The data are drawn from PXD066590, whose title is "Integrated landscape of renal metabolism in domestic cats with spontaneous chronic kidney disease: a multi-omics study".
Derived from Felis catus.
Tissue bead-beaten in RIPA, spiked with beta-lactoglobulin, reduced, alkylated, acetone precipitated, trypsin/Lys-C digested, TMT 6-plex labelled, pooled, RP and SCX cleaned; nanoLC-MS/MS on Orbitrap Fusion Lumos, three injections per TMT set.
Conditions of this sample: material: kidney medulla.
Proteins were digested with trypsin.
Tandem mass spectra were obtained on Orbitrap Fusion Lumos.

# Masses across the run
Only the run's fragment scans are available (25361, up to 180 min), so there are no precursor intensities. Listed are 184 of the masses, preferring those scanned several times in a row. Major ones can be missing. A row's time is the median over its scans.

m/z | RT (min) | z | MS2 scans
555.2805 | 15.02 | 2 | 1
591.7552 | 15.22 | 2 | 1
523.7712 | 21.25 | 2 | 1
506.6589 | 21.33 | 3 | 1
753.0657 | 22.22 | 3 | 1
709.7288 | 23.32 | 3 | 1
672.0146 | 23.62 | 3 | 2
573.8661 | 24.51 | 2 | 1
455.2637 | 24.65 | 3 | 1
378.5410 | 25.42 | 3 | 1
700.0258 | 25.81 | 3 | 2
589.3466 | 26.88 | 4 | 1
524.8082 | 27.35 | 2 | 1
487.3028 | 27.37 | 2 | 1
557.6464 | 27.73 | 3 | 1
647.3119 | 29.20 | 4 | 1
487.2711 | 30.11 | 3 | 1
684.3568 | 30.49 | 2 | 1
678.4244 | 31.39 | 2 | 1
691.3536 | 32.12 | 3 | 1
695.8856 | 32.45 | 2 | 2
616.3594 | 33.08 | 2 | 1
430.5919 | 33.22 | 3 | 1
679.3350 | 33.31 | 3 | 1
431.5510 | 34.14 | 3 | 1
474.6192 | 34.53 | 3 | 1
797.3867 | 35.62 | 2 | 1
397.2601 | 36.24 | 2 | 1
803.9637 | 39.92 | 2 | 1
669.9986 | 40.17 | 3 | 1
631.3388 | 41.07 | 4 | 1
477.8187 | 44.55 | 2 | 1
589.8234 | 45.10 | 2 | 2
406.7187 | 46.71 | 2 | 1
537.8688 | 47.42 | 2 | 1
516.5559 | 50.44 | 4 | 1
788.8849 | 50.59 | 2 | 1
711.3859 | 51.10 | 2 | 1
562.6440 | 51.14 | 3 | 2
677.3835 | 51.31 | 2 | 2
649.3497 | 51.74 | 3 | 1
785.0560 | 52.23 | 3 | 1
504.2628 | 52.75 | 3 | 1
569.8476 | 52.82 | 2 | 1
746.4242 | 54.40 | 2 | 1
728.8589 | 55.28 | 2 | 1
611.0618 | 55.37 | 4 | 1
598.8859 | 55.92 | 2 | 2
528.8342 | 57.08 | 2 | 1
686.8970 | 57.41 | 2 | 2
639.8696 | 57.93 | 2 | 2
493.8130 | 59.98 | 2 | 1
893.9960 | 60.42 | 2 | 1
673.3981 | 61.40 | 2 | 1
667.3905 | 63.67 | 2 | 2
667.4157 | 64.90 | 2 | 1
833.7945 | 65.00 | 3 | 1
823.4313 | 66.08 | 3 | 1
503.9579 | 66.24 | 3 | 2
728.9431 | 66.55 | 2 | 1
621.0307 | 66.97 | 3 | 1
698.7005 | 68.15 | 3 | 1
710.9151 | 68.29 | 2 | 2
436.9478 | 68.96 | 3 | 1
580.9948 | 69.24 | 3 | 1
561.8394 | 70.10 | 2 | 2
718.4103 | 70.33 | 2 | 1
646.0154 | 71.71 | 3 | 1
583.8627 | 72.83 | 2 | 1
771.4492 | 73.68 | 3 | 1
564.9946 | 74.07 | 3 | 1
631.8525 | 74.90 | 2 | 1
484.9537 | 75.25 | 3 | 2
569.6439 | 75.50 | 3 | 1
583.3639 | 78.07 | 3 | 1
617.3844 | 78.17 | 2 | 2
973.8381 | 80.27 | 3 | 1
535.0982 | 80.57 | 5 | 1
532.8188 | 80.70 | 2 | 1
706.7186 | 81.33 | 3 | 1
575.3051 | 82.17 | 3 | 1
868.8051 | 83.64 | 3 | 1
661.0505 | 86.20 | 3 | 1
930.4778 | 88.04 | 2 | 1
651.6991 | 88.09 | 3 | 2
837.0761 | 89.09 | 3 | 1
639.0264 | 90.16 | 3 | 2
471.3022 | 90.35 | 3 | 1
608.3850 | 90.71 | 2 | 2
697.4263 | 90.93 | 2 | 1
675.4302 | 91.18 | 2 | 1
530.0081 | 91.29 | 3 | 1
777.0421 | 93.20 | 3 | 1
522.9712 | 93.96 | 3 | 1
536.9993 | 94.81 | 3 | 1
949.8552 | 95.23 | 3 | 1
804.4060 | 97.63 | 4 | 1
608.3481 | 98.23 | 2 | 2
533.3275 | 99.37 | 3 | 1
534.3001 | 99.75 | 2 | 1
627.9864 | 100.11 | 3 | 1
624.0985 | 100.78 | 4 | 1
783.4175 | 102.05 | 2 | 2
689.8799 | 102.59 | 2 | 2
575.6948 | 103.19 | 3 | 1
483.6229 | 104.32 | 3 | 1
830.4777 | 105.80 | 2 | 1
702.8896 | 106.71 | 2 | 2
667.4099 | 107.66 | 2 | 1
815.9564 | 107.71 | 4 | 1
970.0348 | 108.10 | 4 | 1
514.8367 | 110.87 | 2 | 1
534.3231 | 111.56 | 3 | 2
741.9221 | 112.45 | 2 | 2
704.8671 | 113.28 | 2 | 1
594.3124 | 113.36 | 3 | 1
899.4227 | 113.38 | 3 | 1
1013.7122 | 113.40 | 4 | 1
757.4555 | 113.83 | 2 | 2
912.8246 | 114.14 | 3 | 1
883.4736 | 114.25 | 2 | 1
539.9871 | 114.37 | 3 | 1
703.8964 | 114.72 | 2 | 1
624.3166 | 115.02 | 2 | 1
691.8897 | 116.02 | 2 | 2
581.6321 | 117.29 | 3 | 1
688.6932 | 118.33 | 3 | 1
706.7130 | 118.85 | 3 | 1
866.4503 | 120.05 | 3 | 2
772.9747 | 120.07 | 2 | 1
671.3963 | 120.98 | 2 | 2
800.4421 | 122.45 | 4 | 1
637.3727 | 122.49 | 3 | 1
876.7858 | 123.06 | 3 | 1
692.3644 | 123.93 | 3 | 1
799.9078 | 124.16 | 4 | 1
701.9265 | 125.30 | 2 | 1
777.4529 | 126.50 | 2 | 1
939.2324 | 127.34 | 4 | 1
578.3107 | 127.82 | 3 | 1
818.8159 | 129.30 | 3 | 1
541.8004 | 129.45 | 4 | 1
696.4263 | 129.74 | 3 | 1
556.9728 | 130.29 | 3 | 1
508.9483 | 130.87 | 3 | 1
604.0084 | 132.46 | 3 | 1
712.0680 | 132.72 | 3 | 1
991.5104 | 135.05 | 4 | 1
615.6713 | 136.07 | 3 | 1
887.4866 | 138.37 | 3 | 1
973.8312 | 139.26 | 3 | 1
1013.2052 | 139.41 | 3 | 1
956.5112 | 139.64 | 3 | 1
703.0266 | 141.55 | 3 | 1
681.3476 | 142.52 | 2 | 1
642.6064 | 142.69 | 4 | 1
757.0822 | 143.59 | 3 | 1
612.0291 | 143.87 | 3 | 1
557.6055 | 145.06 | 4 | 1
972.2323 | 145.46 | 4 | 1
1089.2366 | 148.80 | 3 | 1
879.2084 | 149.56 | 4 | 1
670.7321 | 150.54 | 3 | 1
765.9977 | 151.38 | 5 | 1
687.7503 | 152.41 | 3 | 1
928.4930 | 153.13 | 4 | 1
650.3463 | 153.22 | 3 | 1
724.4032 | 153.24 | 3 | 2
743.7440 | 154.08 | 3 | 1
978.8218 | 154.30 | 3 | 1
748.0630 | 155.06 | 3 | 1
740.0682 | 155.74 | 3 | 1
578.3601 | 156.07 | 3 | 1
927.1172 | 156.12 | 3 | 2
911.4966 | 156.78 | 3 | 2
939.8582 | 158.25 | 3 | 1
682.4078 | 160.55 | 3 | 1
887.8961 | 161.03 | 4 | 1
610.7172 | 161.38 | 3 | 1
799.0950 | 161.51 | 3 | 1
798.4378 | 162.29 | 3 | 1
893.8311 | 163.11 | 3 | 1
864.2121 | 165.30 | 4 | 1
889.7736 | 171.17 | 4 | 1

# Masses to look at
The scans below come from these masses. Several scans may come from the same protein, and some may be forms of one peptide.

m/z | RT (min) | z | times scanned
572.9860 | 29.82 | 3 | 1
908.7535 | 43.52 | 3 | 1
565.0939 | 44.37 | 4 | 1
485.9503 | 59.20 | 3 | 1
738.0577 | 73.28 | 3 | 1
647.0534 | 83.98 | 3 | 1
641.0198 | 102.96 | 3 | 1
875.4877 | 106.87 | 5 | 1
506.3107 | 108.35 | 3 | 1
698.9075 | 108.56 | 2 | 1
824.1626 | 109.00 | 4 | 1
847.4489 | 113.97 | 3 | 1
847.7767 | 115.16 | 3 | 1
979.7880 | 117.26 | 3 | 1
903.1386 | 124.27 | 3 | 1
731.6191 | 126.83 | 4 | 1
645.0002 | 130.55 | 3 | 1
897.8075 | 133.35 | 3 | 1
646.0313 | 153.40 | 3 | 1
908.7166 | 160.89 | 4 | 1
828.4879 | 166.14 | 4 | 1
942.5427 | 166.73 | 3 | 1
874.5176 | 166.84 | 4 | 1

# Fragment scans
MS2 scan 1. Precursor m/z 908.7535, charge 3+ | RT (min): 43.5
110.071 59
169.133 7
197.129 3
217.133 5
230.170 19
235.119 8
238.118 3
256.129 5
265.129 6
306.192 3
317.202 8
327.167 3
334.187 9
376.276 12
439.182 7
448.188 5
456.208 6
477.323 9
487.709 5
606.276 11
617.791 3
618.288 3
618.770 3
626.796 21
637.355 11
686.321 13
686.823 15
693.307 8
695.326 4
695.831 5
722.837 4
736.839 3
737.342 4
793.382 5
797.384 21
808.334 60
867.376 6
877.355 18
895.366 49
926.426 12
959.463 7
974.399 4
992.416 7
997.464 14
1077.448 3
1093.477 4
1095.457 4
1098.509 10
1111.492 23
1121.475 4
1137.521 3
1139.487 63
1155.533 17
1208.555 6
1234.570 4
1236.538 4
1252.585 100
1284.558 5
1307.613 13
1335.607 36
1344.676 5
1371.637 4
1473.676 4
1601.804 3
Sequence: (+229.16)-SC(+57.02)ESDSPFPVHPGTAEC(+57.02)C(+57.02)TK(+229.16), secure
Peak annotations: 1252.585 y9, 1139.487 b8, 808.334 b5, 110.071 H immonium, 895.366 b6, 1335.607 b10, 1111.492 a8, 797.384 y4, 626.796 y9²⁺, 230.170 intact tag, 877.355 b6-H2O, 1155.533 y8, 686.823 y10-H2O²⁺+i, 997.464 y6, 1307.613 a10, 686.321 y10-H2O²⁺, 376.276 y1, 926.426 y5, 637.355 y3, 606.276 b3, 1098.509 y7, 334.187 int PVH, 477.323 y2, 317.202 b1, 235.119 int HP, 693.307 b4, 169.133 int PV-CO, 992.416 b7, 867.376 a6, 456.208 int PGTAE, 695.831 y10²⁺+i, 256.129 int PGT, 793.382 y12²⁺, 1234.570 y9-H2O, 695.326 y10²⁺, 1236.538 b9, 974.399 b7-H2O, 737.342 b11²⁺+i, 1121.475 b8-H2O, 1371.637 y10-H2O, 618.288 y9-NH3²⁺, 617.791 y9-H2O²⁺, 327.167 int PGTA, 1137.521 y8-H2O, 736.839 b11²⁺, 197.129 int PV, 238.118 int PGT-H2O

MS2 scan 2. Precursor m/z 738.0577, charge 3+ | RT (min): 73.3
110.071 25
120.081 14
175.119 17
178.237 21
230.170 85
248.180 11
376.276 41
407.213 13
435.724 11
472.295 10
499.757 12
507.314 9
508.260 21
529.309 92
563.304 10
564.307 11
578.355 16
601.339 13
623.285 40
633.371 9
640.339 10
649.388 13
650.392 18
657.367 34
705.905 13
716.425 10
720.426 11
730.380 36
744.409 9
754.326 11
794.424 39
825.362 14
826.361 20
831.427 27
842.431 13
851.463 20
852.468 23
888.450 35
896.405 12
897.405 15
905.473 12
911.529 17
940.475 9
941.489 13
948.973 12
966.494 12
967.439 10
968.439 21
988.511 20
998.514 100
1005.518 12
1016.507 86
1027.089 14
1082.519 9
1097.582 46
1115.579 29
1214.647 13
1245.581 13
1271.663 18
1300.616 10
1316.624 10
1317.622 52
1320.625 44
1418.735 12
Sequence: (+229.16)-LEEETGQVVGFHQPGSIR, secure
Peak annotations: 998.514 y9, 529.309 y5, 1016.507 b7, 230.170 intact tag, 1097.582 y10, 794.424 y7, 730.380 b4, 888.450 b6, 657.367 y6, 1115.579 b8, 831.427 b5, 110.071 H immonium, 988.511 a7, 1271.663 b10, 175.119 y1, 120.081 F immonium, 601.339 b3, 842.431 b13²⁺, 1214.647 b9, 941.489 y8, 1418.735 b11, 499.757 y9²⁺, 472.295 b2, 640.339 y6-NH3

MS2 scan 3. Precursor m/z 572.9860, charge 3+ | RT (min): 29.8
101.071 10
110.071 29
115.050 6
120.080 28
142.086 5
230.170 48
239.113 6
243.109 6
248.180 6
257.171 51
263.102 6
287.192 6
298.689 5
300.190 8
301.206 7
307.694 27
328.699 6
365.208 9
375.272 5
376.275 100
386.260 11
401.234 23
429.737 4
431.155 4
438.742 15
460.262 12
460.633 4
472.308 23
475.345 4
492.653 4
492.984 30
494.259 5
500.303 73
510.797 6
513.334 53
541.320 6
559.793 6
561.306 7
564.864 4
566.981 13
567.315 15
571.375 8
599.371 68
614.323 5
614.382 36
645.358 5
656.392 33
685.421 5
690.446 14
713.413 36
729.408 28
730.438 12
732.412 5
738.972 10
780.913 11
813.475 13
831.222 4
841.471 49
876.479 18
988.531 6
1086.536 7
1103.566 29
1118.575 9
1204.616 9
Sequence: (+229.16)-GNVVGGQFDTHK(+229.16), secure
Peak annotations: 376.275 y1, 500.303 b3, 599.371 b4, 513.334 y2, 257.171 y2²⁺, 841.471 b7, 230.170 intact tag, 614.382 y3, 713.413 b6, 656.392 b5, 110.071 H immonium, 1103.566 b9, 120.080 F immonium, 729.408 y4, 307.694 y3²⁺, 472.308 a3, 401.234 b2, 876.479 y5, 567.315 prec-NH3³⁺, 438.742 y5²⁺, 813.475 a7, 566.981 prec-H2O³⁺, 101.071 Q immonium, 365.208 y4²⁺, 1118.575 y8, 1204.616 b10, 571.375 a4, 1086.536 b9-NH3, 239.113 int TH, 263.102 int FD, 287.192 b1, 559.793 y8²⁺, 115.050 int GG, 243.109 int GGQ, 494.259 y6-NH3²⁺, 298.689 y3-H2O²⁺, 685.421 a6, 429.737 y5-H2O²⁺

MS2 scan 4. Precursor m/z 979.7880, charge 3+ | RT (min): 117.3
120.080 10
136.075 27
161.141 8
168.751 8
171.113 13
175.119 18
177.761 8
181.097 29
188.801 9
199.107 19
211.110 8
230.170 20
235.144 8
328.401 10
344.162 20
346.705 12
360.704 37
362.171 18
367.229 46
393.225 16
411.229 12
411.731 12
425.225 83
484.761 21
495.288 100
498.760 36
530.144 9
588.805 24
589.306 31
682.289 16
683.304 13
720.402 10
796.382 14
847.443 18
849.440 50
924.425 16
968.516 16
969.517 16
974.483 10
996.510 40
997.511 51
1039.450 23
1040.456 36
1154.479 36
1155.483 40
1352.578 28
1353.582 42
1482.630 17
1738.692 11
Sequence: (+229.16)-HQPQEFPTYVEPTN(+0.98)DEIC(+57.02)EAFR, uncertain
Peak annotations: 495.288 b2, 425.225 b5²⁺, 849.440 b5, 367.229 b1, 1353.582 y11+i, 996.510 b6, 1155.483 y9+i, 360.704 b4²⁺, 1154.479 y9, 498.760 b6²⁺, 589.306 b8-H2O²⁺+i, 181.097 int PT-H2O, 1352.578 y11, 136.075 Y immonium, 588.805 b8-H2O²⁺, 1039.450 y8, 230.170 intact tag, 344.162 int PTY-H2O, 199.107 int PT, 362.171 int PTY, 175.119 y1, 969.517 a6+i, 968.516 a6, 924.425 y7, 393.225 y3, 171.113 int PT-CO, 120.080 F immonium, 720.402 b4

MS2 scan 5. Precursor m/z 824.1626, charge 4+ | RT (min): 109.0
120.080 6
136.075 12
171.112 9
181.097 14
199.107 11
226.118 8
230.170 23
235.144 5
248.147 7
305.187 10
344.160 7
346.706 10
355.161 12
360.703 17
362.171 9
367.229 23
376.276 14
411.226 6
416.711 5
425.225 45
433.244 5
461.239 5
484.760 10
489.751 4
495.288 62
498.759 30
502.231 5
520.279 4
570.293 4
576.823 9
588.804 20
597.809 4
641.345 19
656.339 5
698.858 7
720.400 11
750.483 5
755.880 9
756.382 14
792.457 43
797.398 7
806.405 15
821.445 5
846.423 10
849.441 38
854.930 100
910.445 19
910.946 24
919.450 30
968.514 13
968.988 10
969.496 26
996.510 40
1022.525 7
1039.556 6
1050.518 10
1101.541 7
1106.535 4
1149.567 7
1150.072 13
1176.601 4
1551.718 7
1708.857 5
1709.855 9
Sequence: (+229.16)-HQPQEFPTYVEPTNDEIC(+57.02)EAFRK(+229.16), secure
Peak annotations: 854.930 y12²⁺, 495.288 b2, 425.225 b5²⁺, 996.510 b6, 849.441 b5, 498.759 b6²⁺, 919.450 y13²⁺, 910.946 y13-NH3²⁺, 367.229 b1, 230.170 intact tag, 588.804 b8-H2O²⁺, 910.445 y13-H2O²⁺, 641.345 y8²⁺, 360.703 b4²⁺, 806.405 y11²⁺, 376.276 y1, 181.097 int PT-H2O, 756.382 y10²⁺+i, 1150.072 y17²⁺+i, 968.514 a6, 136.075 Y immonium, 355.161 int PQE, 199.107 int PT, 720.400 b4, 846.423 y12-NH3²⁺, 968.988 y14²⁺, 1050.518 y15²⁺, 755.880 y10²⁺, 171.112 int PT-CO, 362.171 int PTY, 576.823 y7²⁺, 1709.855 y12+i, 226.118 int QP, 248.147 b2²⁺, 1022.525 y6-NH3, 797.398 y11-H2O²⁺, 1149.567 y17²⁺, 698.858 y9²⁺, 344.160 int PTY-H2O, 120.080 F immonium, 1039.556 y6, 821.445 a5, 502.231 int PQEF, 461.239 int PTYV, 750.483 y4, 416.711 b5-NH3²⁺, 1708.857 y12, 597.809 b8²⁺, 520.279 y6²⁺, 570.293 y12³⁺, 489.751 b6-H2O²⁺, 1176.601 b8-H2O

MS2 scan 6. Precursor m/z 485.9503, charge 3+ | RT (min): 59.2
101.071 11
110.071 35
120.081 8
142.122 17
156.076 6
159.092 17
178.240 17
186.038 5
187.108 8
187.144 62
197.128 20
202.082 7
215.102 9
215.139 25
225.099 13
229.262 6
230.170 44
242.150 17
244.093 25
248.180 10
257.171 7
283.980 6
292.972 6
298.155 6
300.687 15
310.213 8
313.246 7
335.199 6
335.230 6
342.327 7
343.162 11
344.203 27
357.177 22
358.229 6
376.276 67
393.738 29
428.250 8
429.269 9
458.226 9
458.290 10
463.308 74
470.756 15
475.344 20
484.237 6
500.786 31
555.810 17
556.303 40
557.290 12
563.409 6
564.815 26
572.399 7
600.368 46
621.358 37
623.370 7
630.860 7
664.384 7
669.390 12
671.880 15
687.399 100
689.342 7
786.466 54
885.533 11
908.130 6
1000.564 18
Sequence: unidentified

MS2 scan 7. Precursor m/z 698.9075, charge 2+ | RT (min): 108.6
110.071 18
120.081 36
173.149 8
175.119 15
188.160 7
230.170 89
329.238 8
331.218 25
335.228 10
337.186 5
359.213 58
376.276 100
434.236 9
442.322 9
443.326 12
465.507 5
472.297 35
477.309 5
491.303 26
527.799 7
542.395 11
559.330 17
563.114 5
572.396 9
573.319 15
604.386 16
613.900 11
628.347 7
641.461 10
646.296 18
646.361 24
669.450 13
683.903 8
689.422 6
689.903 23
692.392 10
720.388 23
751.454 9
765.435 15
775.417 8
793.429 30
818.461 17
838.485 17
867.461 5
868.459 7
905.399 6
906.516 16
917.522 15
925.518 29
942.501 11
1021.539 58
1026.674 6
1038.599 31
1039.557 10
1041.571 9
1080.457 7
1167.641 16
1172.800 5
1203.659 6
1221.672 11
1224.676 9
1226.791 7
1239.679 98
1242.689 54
Sequence: (+229.16)-ELSSFIDK(+229.16), secure
Peak annotations: 376.276 y1, 230.170 intact tag, 359.213 b1, 1021.539 b7, 120.081 F immonium, 472.297 b2, 1038.599 y7, 793.429 b5, 925.518 y6, 491.303 y2, 331.218 a1, 646.361 b4, 689.903 prec-H2O²⁺, 559.330 b3, 838.485 y5, 906.516 b6, 604.386 y3, 765.435 a5, 751.454 y4, 775.417 b5-H2O, 628.347 b4-H2O

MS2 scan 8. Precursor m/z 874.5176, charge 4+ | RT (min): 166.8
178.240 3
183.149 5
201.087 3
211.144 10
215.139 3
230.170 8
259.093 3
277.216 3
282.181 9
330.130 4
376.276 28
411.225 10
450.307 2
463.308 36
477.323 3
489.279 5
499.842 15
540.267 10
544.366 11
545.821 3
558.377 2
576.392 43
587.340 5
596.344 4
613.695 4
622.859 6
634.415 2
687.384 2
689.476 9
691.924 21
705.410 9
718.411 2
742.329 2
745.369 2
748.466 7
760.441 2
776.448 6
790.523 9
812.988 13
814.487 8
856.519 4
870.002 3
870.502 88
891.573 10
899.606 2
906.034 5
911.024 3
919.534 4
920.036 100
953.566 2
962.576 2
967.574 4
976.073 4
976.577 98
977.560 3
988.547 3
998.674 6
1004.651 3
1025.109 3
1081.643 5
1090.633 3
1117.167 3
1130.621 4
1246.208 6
Sequence: (+229.16)-LAQK(+229.16)VPTADLEDVLPLAEEITTILSK(+229.16), secure
Peak annotations: 920.036 b13²⁺, 976.577 b14²⁺, 870.502 b12²⁺, 576.392 y3, 463.308 y2, 376.276 y1, 691.924 b9²⁺, 499.842 b5²⁺, 812.988 b11²⁺, 891.573 y6, 411.225 int PLAE, 211.144 int LP, 540.267 int PLAEE, 790.523 y5, 282.181 int PLA, 689.476 y4, 230.170 intact tag, 748.466 b10²⁺, 1246.208 b19²⁺, 998.674 b5, 183.149 int LP-CO, 1081.643 b16²⁺, 967.574 b14-H2O²⁺, 330.130 int AEE, 215.139 int IT, 201.087 int AE, 259.093 int EE, 1025.109 b15²⁺, 911.024 b13-H2O²⁺, 1117.167 b17²⁺, 1004.651 y7, 899.606 b4, 450.307 b4²⁺, 558.377 y3-H2O, 634.415 b8²⁺

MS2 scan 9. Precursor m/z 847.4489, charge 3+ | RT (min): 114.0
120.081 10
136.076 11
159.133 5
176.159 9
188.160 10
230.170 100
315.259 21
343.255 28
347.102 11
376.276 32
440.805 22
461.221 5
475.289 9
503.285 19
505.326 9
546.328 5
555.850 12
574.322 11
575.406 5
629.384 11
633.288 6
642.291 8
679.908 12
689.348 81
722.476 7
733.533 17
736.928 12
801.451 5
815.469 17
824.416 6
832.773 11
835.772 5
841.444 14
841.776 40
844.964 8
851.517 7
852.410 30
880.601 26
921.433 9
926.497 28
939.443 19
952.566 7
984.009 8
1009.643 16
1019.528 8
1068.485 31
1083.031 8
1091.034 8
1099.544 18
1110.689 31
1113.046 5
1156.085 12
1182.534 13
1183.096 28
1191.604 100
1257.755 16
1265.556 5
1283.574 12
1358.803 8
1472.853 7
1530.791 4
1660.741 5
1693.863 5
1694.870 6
Sequence: (+229.16)-LC(+57.02)ADYSENTFTEFK(+229.16)K(+229.16), secure
Peak annotations: 230.170 intact tag, 689.348 b4, 841.776 prec-NH3³⁺, 376.276 y1, 1110.689 y5, 1068.485 b7, 852.410 b5, 343.255 b1, 926.497 y11²⁺, 880.601 y3, 440.805 y3²⁺, 315.259 a1, 503.285 b2, 939.443 b6, 1099.544 y14²⁺, 733.533 y2, 1009.643 y4, 1257.755 y6, 841.444 prec-H2O³⁺, 1182.534 b8, 736.928 y8²⁺, 679.908 y7²⁺, 1283.574 b9, 555.850 y5²⁺, 629.384 y6²⁺, 347.102 int C(+57.02)AD, 574.322 b3, 136.076 Y immonium, 120.081 F immonium, 505.326 y4²⁺, 475.289 a2, 921.433 b6-H2O, 984.009 y12²⁺, 1091.034 y14-NH3²⁺, 1083.031 b14²⁺, 1019.528 y13²⁺, 1358.803 y7, 844.964 y10²⁺, 1472.853 y8, 824.416 a5, 546.328 a3, 801.451 y9²⁺, 1265.556 b9-H2O, 1660.741 b12

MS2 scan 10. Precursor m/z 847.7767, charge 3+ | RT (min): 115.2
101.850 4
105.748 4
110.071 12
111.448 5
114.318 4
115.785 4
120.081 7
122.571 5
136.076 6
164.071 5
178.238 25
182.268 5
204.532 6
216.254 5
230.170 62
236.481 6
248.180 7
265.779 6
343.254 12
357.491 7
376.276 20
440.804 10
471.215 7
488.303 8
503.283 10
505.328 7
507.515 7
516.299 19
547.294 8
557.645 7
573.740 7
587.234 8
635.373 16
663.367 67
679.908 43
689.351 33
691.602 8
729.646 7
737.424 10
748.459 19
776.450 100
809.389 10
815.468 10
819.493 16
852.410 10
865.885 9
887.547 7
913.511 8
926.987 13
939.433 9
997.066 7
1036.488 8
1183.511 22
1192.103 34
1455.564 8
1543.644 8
Compared with scan 9, the neutral mass is about 0.98 Da heavier. Recurring here: that scan's b2, b4, b5, b6, y1, y3²⁺, y4²⁺ and y7²⁺. Moved by the same mass, divided by the ion's charge: that scan's b8 to 1183.511, y8²⁺ to 737.424, y11²⁺ to 926.987.
Sequence: (+229.16)-LC(+57.02)ADYSEN(+0.98)TFTEFK(+229.16)K(+229.16), secure
Peak annotations: 230.170 intact tag, 679.908 y7²⁺, 689.351 b4, 1183.511 b8, 376.276 y1, 926.987 y11²⁺, 343.254 b1, 440.804 y3²⁺, 503.283 b2, 737.424 y8²⁺, 852.410 b5, 939.433 b6, 505.328 y4²⁺, 120.081 F immonium, 136.076 Y immonium

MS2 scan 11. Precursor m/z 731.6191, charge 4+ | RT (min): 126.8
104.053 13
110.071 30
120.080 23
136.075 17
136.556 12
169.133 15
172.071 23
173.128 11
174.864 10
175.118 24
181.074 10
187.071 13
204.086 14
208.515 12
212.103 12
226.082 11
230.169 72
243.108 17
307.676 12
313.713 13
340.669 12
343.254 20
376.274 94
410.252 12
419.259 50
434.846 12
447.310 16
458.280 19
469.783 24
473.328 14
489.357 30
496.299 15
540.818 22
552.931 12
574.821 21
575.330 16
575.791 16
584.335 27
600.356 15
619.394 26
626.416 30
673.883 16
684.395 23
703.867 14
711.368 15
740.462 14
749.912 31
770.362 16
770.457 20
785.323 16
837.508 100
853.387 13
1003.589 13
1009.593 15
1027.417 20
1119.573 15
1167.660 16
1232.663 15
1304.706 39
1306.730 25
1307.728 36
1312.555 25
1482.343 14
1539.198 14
Sequence: NGANEGFHEAVGEIMSLSAATPNHLK(+229.16), secure
Peak annotations: 837.508 y5, 376.274 y1, 230.169 intact tag, 419.259 y5²⁺, 749.912 y12²⁺, 626.416 y3, 489.357 y2, 110.071 H immonium, 584.335 y9²⁺, 1312.555 b13, 469.783 y6²⁺, 172.071 b2, 120.080 F immonium, 684.395 y11²⁺, 540.818 y8²⁺, 1027.417 b10, 243.108 b3, 1167.660 y9, 575.330 y9-H2O²⁺, 1009.593 y7, 496.299 y7-H2O²⁺, 740.462 y4, 313.713 y3²⁺, 104.053 M immonium, 187.071 int EG, 212.103 int PN, 226.082 b3-NH3

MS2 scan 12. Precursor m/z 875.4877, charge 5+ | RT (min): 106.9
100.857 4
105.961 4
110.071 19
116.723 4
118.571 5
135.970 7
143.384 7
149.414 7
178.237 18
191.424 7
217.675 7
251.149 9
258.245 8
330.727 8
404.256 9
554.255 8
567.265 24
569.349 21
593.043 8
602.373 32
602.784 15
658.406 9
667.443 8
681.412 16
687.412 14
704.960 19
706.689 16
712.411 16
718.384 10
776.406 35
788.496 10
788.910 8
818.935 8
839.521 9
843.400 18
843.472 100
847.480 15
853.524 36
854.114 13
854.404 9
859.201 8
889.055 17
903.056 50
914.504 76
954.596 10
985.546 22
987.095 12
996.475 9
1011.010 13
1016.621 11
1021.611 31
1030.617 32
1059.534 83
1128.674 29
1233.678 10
Sequence: (+229.16)-RVEIQVPK(+229.16)PAEVPASPVPPQTLENSEHAPVSQLQSR, probable
Peak annotations: 1059.534 y19²⁺, 914.504 y8, 903.056 b12²⁺, 853.524 b11²⁺, 602.373 b12³⁺, 1030.617 b15²⁺, 1021.611 b15-H2O²⁺, 1128.674 b17²⁺, 985.546 y9, 569.349 b11³⁺, 110.071 H immonium, 704.960 b8²⁺, 706.689 y19³⁺, 687.412 b15³⁺, 1011.010 y18²⁺, 987.095 b14²⁺, 718.384 y6, 954.596 b6, 658.406 b14³⁺

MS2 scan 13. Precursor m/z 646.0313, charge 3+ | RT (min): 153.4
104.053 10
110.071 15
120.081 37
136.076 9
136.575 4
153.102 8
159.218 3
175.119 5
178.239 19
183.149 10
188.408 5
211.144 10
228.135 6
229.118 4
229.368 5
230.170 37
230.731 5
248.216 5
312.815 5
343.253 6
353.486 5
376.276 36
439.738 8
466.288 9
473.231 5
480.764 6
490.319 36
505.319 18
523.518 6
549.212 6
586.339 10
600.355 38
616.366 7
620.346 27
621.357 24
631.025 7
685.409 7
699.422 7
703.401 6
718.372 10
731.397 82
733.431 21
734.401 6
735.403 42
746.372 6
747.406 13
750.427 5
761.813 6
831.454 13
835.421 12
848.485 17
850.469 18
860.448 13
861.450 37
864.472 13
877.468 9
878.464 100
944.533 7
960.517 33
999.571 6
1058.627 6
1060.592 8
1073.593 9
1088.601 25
Sequence: (+229.16)-IQEMFPLLNMNK(+229.16), secure
Peak annotations: 878.464 b5, 731.397 b4, 735.403 y4, 600.355 b3, 230.170 intact tag, 120.081 F immonium, 490.319 y2, 376.276 y1, 1088.601 b7, 621.357 y3, 850.469 a5, 848.485 y5, 860.448 b5-H2O, 831.454 y5-NH3, 718.372 y4-NH3, 183.149 int PL-CO, 104.053 M immonium, 211.144 int PL, 703.401 a4, 1058.627 y7, 343.253 b1, 228.135 int LN

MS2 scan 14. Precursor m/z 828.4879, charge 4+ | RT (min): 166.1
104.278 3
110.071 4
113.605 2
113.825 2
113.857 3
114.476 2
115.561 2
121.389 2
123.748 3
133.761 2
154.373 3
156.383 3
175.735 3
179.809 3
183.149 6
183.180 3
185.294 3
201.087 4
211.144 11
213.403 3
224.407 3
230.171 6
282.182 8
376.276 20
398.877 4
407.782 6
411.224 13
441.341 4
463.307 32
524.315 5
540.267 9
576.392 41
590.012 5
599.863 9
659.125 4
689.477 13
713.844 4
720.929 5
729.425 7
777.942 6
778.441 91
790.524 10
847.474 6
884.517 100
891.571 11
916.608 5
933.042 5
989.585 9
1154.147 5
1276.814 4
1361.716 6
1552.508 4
Against scan 8, the neutral mass is about 184.12 Da lighter. The peaks in common include that scan's y1, y2, y3, y4, y5 and y6. Moved by the same mass, divided by the ion's charge: scan 8's b5²⁺ to 407.782 (b3²⁺ here), b9²⁺ to 599.863 (b7²⁺ here), b11²⁺ to 720.929 (b9²⁺ here), b12²⁺ to 778.441 (b10²⁺ here), b14²⁺ to 884.517 (b12²⁺ here).
Sequence: (+229.16)-QK(+229.16)VPTADLEDVLPLAEEITTILSK(+229.16), secure
Peak annotations: 884.517 b12²⁺, 778.441 b10²⁺, 576.392 y3, 463.307 y2, 376.276 y1, 411.224 int PLAE, 689.477 y4, 211.144 int LP, 891.571 y6, 790.524 y5, 540.267 int PLAEE, 599.863 b7²⁺, 989.585 b14²⁺, 282.182 int PLA, 407.782 b3²⁺, 183.149 int LP-CO, 230.171 intact tag, 1154.147 b17²⁺, 720.929 b9²⁺, 933.042 b13²⁺, 201.087 int AE

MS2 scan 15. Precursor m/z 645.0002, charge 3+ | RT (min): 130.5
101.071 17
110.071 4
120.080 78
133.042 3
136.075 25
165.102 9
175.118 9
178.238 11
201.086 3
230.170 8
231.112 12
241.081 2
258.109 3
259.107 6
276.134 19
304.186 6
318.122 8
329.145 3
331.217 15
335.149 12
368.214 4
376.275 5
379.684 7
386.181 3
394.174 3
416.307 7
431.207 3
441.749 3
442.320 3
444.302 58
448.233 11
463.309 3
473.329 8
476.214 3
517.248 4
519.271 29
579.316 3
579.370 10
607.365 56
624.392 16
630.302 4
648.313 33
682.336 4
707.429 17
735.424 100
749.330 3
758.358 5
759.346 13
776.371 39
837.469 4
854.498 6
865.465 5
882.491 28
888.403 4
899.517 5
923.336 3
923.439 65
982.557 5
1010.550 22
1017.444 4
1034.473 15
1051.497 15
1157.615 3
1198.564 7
Sequence: (+229.16)-TIYQFQFQEALC(+57.02)R, secure
Peak annotations: 735.424 b4, 120.080 F immonium, 923.439 y7, 444.302 b2, 607.365 b3, 776.371 y6, 648.313 y5, 519.271 y4, 882.491 b5, 136.075 Y immonium, 1010.550 b6, 276.134 int QF, 707.429 a4, 101.071 Q immonium, 331.217 b1, 1051.497 y8, 1034.473 y8-NH3, 759.346 y6-NH3, 335.149 y2, 448.233 y3, 579.370 a3, 175.118 y1, 318.122 y2-NH3, 230.170 intact tag, 416.307 a2, 1198.564 y9, 379.684 y6-H2O²⁺, 854.498 a5, 865.465 b5-NH3, 982.557 a6, 758.358 y6-H2O, 517.248 y8-H2O²⁺, 630.302 y5-H2O, 133.042 C(cam) immonium, 1157.615 b7, 329.145 int QEA, 431.207 y3-NH3, 258.109 int QE, 201.086 int EA, 476.214 int FQEA

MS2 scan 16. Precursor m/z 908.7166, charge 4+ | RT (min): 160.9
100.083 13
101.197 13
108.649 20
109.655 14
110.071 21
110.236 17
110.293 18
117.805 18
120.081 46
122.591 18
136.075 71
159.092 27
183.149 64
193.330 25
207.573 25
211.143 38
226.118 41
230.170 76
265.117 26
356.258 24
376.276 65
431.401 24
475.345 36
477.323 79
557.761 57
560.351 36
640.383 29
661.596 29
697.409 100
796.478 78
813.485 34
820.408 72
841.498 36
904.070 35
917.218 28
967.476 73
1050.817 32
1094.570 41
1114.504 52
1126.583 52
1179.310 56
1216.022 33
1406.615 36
Sequence: (+229.16)-DFAEQFM(+15.99)YEYSINYGQAPLPLLVGYTK(+229.16), probable
Peak annotations: 697.409 y4, 477.323 y2, 796.478 y5, 230.170 intact tag, 967.476 b6, 820.408 b5, 136.075 Y immonium, 376.276 y1, 183.149 int PL-CO, 1114.504 b7, 120.081 F immonium, 211.143 int PL, 1406.615 b9, 560.351 y8²⁺, 640.383 y3, 265.117 int YT

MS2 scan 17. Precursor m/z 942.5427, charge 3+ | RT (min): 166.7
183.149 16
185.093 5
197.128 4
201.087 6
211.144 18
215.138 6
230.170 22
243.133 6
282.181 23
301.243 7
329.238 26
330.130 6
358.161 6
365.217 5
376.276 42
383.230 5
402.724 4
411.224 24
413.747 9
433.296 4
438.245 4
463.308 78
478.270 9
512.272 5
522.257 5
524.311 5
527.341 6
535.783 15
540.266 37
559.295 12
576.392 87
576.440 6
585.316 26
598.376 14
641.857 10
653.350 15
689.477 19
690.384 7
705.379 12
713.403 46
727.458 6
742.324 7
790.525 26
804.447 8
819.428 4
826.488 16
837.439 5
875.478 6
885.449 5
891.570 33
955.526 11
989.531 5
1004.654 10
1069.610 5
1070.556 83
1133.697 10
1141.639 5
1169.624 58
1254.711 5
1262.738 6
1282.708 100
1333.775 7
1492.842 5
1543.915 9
Relative to scan 14, this peptide measures about 485.32 Da lighter. The peaks in common include scan 14's y1, y2, y3, y4, y5 and y6.
Sequence: (+229.16)-VPTADLEDVLPLAEEITTILSK(+229.16), secure
Peak annotations: 1282.708 b10, 576.392 y3, 1070.556 b8, 463.308 y2, 1169.624 b9, 713.403 b5, 376.276 y1, 540.266 int PLAEE, 891.570 y6, 329.238 b1, 790.525 y5, 411.224 int PLAE, 282.181 int PLA, 230.170 intact tag, 689.477 y4, 211.144 int LP, 183.149 int LP-CO, 826.488 b6, 653.350 int PLAEEI, 598.376 b4, 955.526 b7, 1004.654 y7, 1133.697 y8, 1543.915 y12, 1333.775 y10, 301.243 a1, 1262.738 y9, 330.130 int AEE, 527.341 b3, 243.133 int LE, 358.161 int DLE, 201.087 int AE, 215.138 int IT, 1254.711 a10, 1141.639 y19-NH3²⁺, 1492.842 b12, 197.128 int IT-H2O

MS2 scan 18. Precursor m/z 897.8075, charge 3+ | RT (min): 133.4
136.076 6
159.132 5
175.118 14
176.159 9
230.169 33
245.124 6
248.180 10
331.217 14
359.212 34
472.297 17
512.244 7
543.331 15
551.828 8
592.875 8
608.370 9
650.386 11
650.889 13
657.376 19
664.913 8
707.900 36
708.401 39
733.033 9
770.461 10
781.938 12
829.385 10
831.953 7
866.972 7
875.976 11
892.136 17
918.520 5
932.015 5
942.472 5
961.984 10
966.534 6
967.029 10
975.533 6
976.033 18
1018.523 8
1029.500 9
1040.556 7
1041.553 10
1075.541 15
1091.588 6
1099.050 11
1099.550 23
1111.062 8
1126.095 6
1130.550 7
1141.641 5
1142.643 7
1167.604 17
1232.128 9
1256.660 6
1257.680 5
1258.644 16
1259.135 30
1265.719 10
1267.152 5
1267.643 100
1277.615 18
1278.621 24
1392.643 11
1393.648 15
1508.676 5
Sequence: (+229.16)-ELANLGK(+229.16)DDFTSLSMVSYSR, secure
Peak annotations: 708.401 b9²⁺+i, 707.900 b9²⁺, 359.212 b1, 230.169 intact tag, 1278.621 y11+i, 657.376 b4, 1277.615 y11, 892.136 prec-NH3³⁺, 472.297 b2, 543.331 b3, 1393.648 y12+i, 175.118 y1, 331.217 a1, 650.889 b8²⁺+i, 1392.643 y12, 650.386 b8²⁺, 770.461 b5, 967.029 b14-H2O²⁺+i, 829.385 y7, 1029.500 y9, 592.875 b7²⁺, 512.244 y4, 1130.550 y10, 831.953 b11²⁺, 975.533 b14²⁺, 136.076 Y immonium, 245.124 y2-NH3, 966.534 b14-H2O²⁺, 932.015 b13²⁺, 942.472 y8

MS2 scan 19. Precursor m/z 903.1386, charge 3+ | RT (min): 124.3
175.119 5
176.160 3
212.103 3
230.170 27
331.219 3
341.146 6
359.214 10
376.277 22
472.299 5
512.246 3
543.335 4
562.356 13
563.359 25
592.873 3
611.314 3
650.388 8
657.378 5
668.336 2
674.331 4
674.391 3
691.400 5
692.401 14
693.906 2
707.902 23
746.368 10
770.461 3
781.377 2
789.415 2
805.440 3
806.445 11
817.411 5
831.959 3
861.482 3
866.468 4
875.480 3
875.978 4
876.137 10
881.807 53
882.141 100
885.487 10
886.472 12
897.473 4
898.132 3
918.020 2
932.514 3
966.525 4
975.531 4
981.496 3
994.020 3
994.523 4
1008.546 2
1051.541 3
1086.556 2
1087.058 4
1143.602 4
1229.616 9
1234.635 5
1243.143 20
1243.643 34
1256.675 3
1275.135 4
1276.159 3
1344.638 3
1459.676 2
Compared with scan 18, this peptide measures about 15.99 Da heavier. Shared peaks include scan 18's b5, b7²⁺, b8²⁺, b9²⁺, b11²⁺, b14²⁺, y1 and y4.
Sequence: (+229.16)-ELANLGK(+229.16)DDFTSLSM(+15.99)VSYSR, secure
Peak annotations: 882.141 prec-CH4SO³⁺+i, 881.807 prec-CH4SO³⁺, 230.170 intact tag, 707.902 b9²⁺, 359.214 b1, 1229.616 y11-CH4SO, 650.388 b8²⁺, 472.299 b2, 657.378 b4, 175.119 y1, 875.978 b12²⁺+i, 543.335 b3, 966.525 b14-H2O²⁺, 866.468 b12-H2O²⁺, 975.531 b14²⁺, 875.480 b12²⁺, 831.959 b11²⁺, 770.461 b5, 331.219 a1, 592.873 b7²⁺, 1344.638 y12-CH4SO, 512.246 y4, 611.314 y5, 981.496 y9-CH4SO, 1459.676 y13-CH4SO

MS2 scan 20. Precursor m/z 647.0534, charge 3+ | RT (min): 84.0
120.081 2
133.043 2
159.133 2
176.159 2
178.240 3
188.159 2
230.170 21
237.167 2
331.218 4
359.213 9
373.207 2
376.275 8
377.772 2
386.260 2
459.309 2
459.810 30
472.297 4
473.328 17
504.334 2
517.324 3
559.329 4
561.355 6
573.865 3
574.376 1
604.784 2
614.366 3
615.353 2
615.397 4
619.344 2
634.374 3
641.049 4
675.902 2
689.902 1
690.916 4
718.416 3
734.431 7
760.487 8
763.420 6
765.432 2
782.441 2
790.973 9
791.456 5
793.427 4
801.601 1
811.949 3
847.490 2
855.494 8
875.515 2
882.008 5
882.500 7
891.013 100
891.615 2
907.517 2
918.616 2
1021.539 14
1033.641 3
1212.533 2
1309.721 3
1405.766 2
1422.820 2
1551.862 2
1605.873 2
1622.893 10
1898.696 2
Compared with scan 7, this peptide measures about 542.34 Da heavier. Shared peaks include scan 7's b1, b2, b3, b5, b7 and y1. Shifted by that mass: that scan's y2 to 1033.641 (y5 here).
Sequence: (+229.16)-ELSSFIDK(+229.16)GQK(+229.16), secure
Peak annotations: 459.810 y4²⁺, 230.170 intact tag, 1021.539 b7, 790.973 y10²⁺, 359.213 b1, 376.275 y1, 734.431 y9²⁺, 561.355 y3, 472.297 b2, 793.427 b5, 641.049 prec-H2O³⁺, 331.218 a1, 690.916 y8²⁺, 559.329 b3, 517.324 y5²⁺, 1033.641 y5, 573.865 y6²⁺, 718.416 b9²⁺, 782.441 b10²⁺, 765.432 a5, 120.081 F immonium, 504.334 y2, 918.616 y4, 689.902 b8²⁺

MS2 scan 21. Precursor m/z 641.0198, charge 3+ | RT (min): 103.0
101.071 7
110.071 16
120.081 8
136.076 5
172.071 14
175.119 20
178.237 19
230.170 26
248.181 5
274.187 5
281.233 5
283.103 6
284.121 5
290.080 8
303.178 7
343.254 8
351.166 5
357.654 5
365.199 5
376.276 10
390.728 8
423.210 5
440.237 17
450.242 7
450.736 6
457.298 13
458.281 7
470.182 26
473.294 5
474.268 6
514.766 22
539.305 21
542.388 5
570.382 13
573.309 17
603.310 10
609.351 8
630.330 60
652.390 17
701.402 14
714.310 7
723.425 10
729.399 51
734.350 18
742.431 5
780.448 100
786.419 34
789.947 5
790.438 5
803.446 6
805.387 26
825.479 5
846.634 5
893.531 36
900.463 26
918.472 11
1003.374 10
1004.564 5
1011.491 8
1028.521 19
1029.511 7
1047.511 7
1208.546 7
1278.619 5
Sequence: (+229.16)-LDDGVGNQLGALVHQR, secure
Peak annotations: 780.448 y7, 630.330 b4, 729.399 b5, 893.531 y8, 786.419 b6, 230.170 intact tag, 900.463 b7, 539.305 y4, 175.119 y1, 1028.521 b8, 573.309 b3, 652.390 y5, 440.237 y3, 110.071 H immonium, 172.071 int GN, 701.402 a5, 723.425 y6, 343.254 b1, 390.728 y7²⁺, 1011.491 b8-NH3, 101.071 Q immonium, 303.178 y2, 458.281 b2, 423.210 y3-NH3, 1004.564 y9-NH3

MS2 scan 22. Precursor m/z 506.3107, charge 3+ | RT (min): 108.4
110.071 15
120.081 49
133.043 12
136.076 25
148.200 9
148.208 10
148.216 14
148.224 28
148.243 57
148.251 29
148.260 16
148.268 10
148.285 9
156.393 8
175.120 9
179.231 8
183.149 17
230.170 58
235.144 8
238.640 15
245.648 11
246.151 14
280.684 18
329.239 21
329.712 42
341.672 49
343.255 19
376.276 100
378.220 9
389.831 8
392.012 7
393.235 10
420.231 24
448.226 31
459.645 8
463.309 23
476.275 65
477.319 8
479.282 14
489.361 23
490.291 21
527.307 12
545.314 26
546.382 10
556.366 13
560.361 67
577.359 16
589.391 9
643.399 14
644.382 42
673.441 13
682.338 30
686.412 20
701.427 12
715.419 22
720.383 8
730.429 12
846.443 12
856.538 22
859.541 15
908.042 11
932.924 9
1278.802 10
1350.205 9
Sequence: (+229.16)-VM(+15.99)LPSLAPSK(+229.16), secure
Peak annotations: 376.276 y1, 560.361 y3, 476.275 b2, 230.170 intact tag, 463.309 y2, 329.239 b1, 686.412 b4, 280.684 y3²⁺

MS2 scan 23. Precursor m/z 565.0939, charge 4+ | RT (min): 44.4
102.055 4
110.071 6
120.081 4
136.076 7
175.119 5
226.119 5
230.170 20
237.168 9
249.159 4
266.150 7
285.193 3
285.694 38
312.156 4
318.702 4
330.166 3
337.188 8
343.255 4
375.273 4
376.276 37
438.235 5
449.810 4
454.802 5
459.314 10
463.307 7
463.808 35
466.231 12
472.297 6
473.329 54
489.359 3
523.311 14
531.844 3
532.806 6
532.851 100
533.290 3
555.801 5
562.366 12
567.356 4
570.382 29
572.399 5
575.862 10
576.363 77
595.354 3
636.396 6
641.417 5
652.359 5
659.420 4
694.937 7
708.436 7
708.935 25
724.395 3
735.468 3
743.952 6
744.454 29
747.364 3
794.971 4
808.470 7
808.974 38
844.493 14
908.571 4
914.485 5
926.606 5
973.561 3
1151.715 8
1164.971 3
Sequence: (+229.16)-LEPK(+229.16)PQPPAAEAPPK(+229.16), secure
Peak annotations: 576.363 b6²⁺, 473.329 y2, 285.694 y3²⁺, 808.974 b11²⁺, 376.276 y1, 463.808 b4²⁺, 570.382 y3, 744.454 b10²⁺, 708.935 b9²⁺, 230.170 intact tag, 844.493 b12²⁺, 466.231 int PPAAE, 237.168 y2²⁺, 1151.715 b6, 337.188 int PPAA, 266.150 int PPA, 472.297 b2, 226.119 int PQ, 641.417 y4, 926.606 b4, 454.802 b4-H2O²⁺, 102.055 E immonium, 343.255 b1, 567.356 b6-H2O²⁺

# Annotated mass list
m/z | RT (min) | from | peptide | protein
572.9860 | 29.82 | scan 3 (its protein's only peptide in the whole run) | (+229.16)-GNVVGGQFDTHK(+229.16) | ENGASE (rests on one peptide)
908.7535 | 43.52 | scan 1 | (+229.16)-SC(+57.02)ESDSPFPVHPGTAEC(+57.02)C(+57.02)TK(+229.16) | Vitamin D-binding protein (A0ABI7XRM3)
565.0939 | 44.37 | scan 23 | (+229.16)-LEPK(+229.16)PQPPAAEAPPK(+229.16) | SEPTIN9
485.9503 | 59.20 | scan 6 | no label | -
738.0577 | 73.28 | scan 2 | (+229.16)-LEEETGQVVGFHQPGSIR | DMGDH
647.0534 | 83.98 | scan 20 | (+229.16)-ELSSFIDK(+229.16)GQK(+229.16) | Vitamin D-binding protein (A0ABI7XRM3)
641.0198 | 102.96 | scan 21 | (+229.16)-LDDGVGNQLGALVHQR | FUBP3
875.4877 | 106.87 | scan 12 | (+229.16)-RVEIQVPK(+229.16)PAEVPASPVPPQTLENSEHAPVSQLQSR | SEPTIN9
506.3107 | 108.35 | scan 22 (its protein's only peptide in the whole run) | (+229.16)-VM(+15.99)LPSLAPSK(+229.16) | PALM2AKAP2 (rests on one peptide)
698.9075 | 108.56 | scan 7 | (+229.16)-ELSSFIDK(+229.16) | Vitamin D-binding protein (A0ABI7XRM3)
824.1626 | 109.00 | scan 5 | (+229.16)-HQPQEFPTYVEPTNDEIC(+57.02)EAFRK(+229.16) | Vitamin D-binding protein (A0ABI7XRM3)
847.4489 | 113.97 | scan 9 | (+229.16)-LC(+57.02)ADYSENTFTEFK(+229.16)K(+229.16) | Vitamin D-binding protein (A0ABI7XRM3)
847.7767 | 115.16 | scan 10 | (+229.16)-LC(+57.02)ADYSEN(+0.98)TFTEFK(+229.16)K(+229.16) | Vitamin D-binding protein (A0ABI7XRM3)
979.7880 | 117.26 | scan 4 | (+229.16)-HQPQEFPTYVEPTN(+0.98)DEIC(+57.02)EAFR (only a guess) | Vitamin D-binding protein (A0ABI7XRM3), if the peptide is right
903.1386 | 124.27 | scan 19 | (+229.16)-ELANLGK(+229.16)DDFTSLSM(+15.99)VSYSR | Vitamin D-binding protein (A0ABI7XRM3)
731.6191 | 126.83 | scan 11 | NGANEGFHEAVGEIMSLSAATPNHLK(+229.16) | ACE2
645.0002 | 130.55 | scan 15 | (+229.16)-TIYQFQFQEALC(+57.02)R | ACE2
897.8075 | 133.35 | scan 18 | (+229.16)-ELANLGK(+229.16)DDFTSLSMVSYSR | Vitamin D-binding protein (A0ABI7XRM3)
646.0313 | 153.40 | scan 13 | (+229.16)-IQEMFPLLNMNK(+229.16) | DMGDH
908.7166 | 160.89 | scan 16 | (+229.16)-DFAEQFM(+15.99)YEYSINYGQAPLPLLVGYTK(+229.16) | Vitamin D-binding protein (A0ABI7XRM3)
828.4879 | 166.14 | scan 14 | (+229.16)-QK(+229.16)VPTADLEDVLPLAEEITTILSK(+229.16) | Vitamin D-binding protein (A0ABI7XRM3)
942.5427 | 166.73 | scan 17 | (+229.16)-VPTADLEDVLPLAEEITTILSK(+229.16) | Vitamin D-binding protein (A0ABI7XRM3)
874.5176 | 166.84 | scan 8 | (+229.16)-LAQK(+229.16)VPTADLEDVLPLAEEITTILSK(+229.16) | Vitamin D-binding protein (A0ABI7XRM3)

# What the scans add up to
- Scans 1, 5, 7, 8, 9, 10, 14, 16, 17, 18, 19 and 20: 10 peptides of Vitamin D-binding protein (GC, A0ABI7XRM3). These scans cover residues 31-50, 95-114, 128-150, 154-180, 239-264 and 395-420 of its 474 residues. Scan 4 may belong here too.
- Scans 2 and 13: 2 peptides of Dimethylglycine dehydrogenase (DMGDH, A0ABI7YBQ1). These scans cover residues 117-134 and 167-178 of its 864 residues.
- Scans 11 and 15: 2 peptides of Angiotensin-converting enzyme 2 (ACE2, Q56H28). These scans cover residues 394-419 and 519-531 of its 805 residues.
- Scans 12 and 23: 2 peptides of Septin-type G domain-containing protein (SEPTIN9, A0ABI8A1R4). These scans cover residues 255-305 of its 652 residues.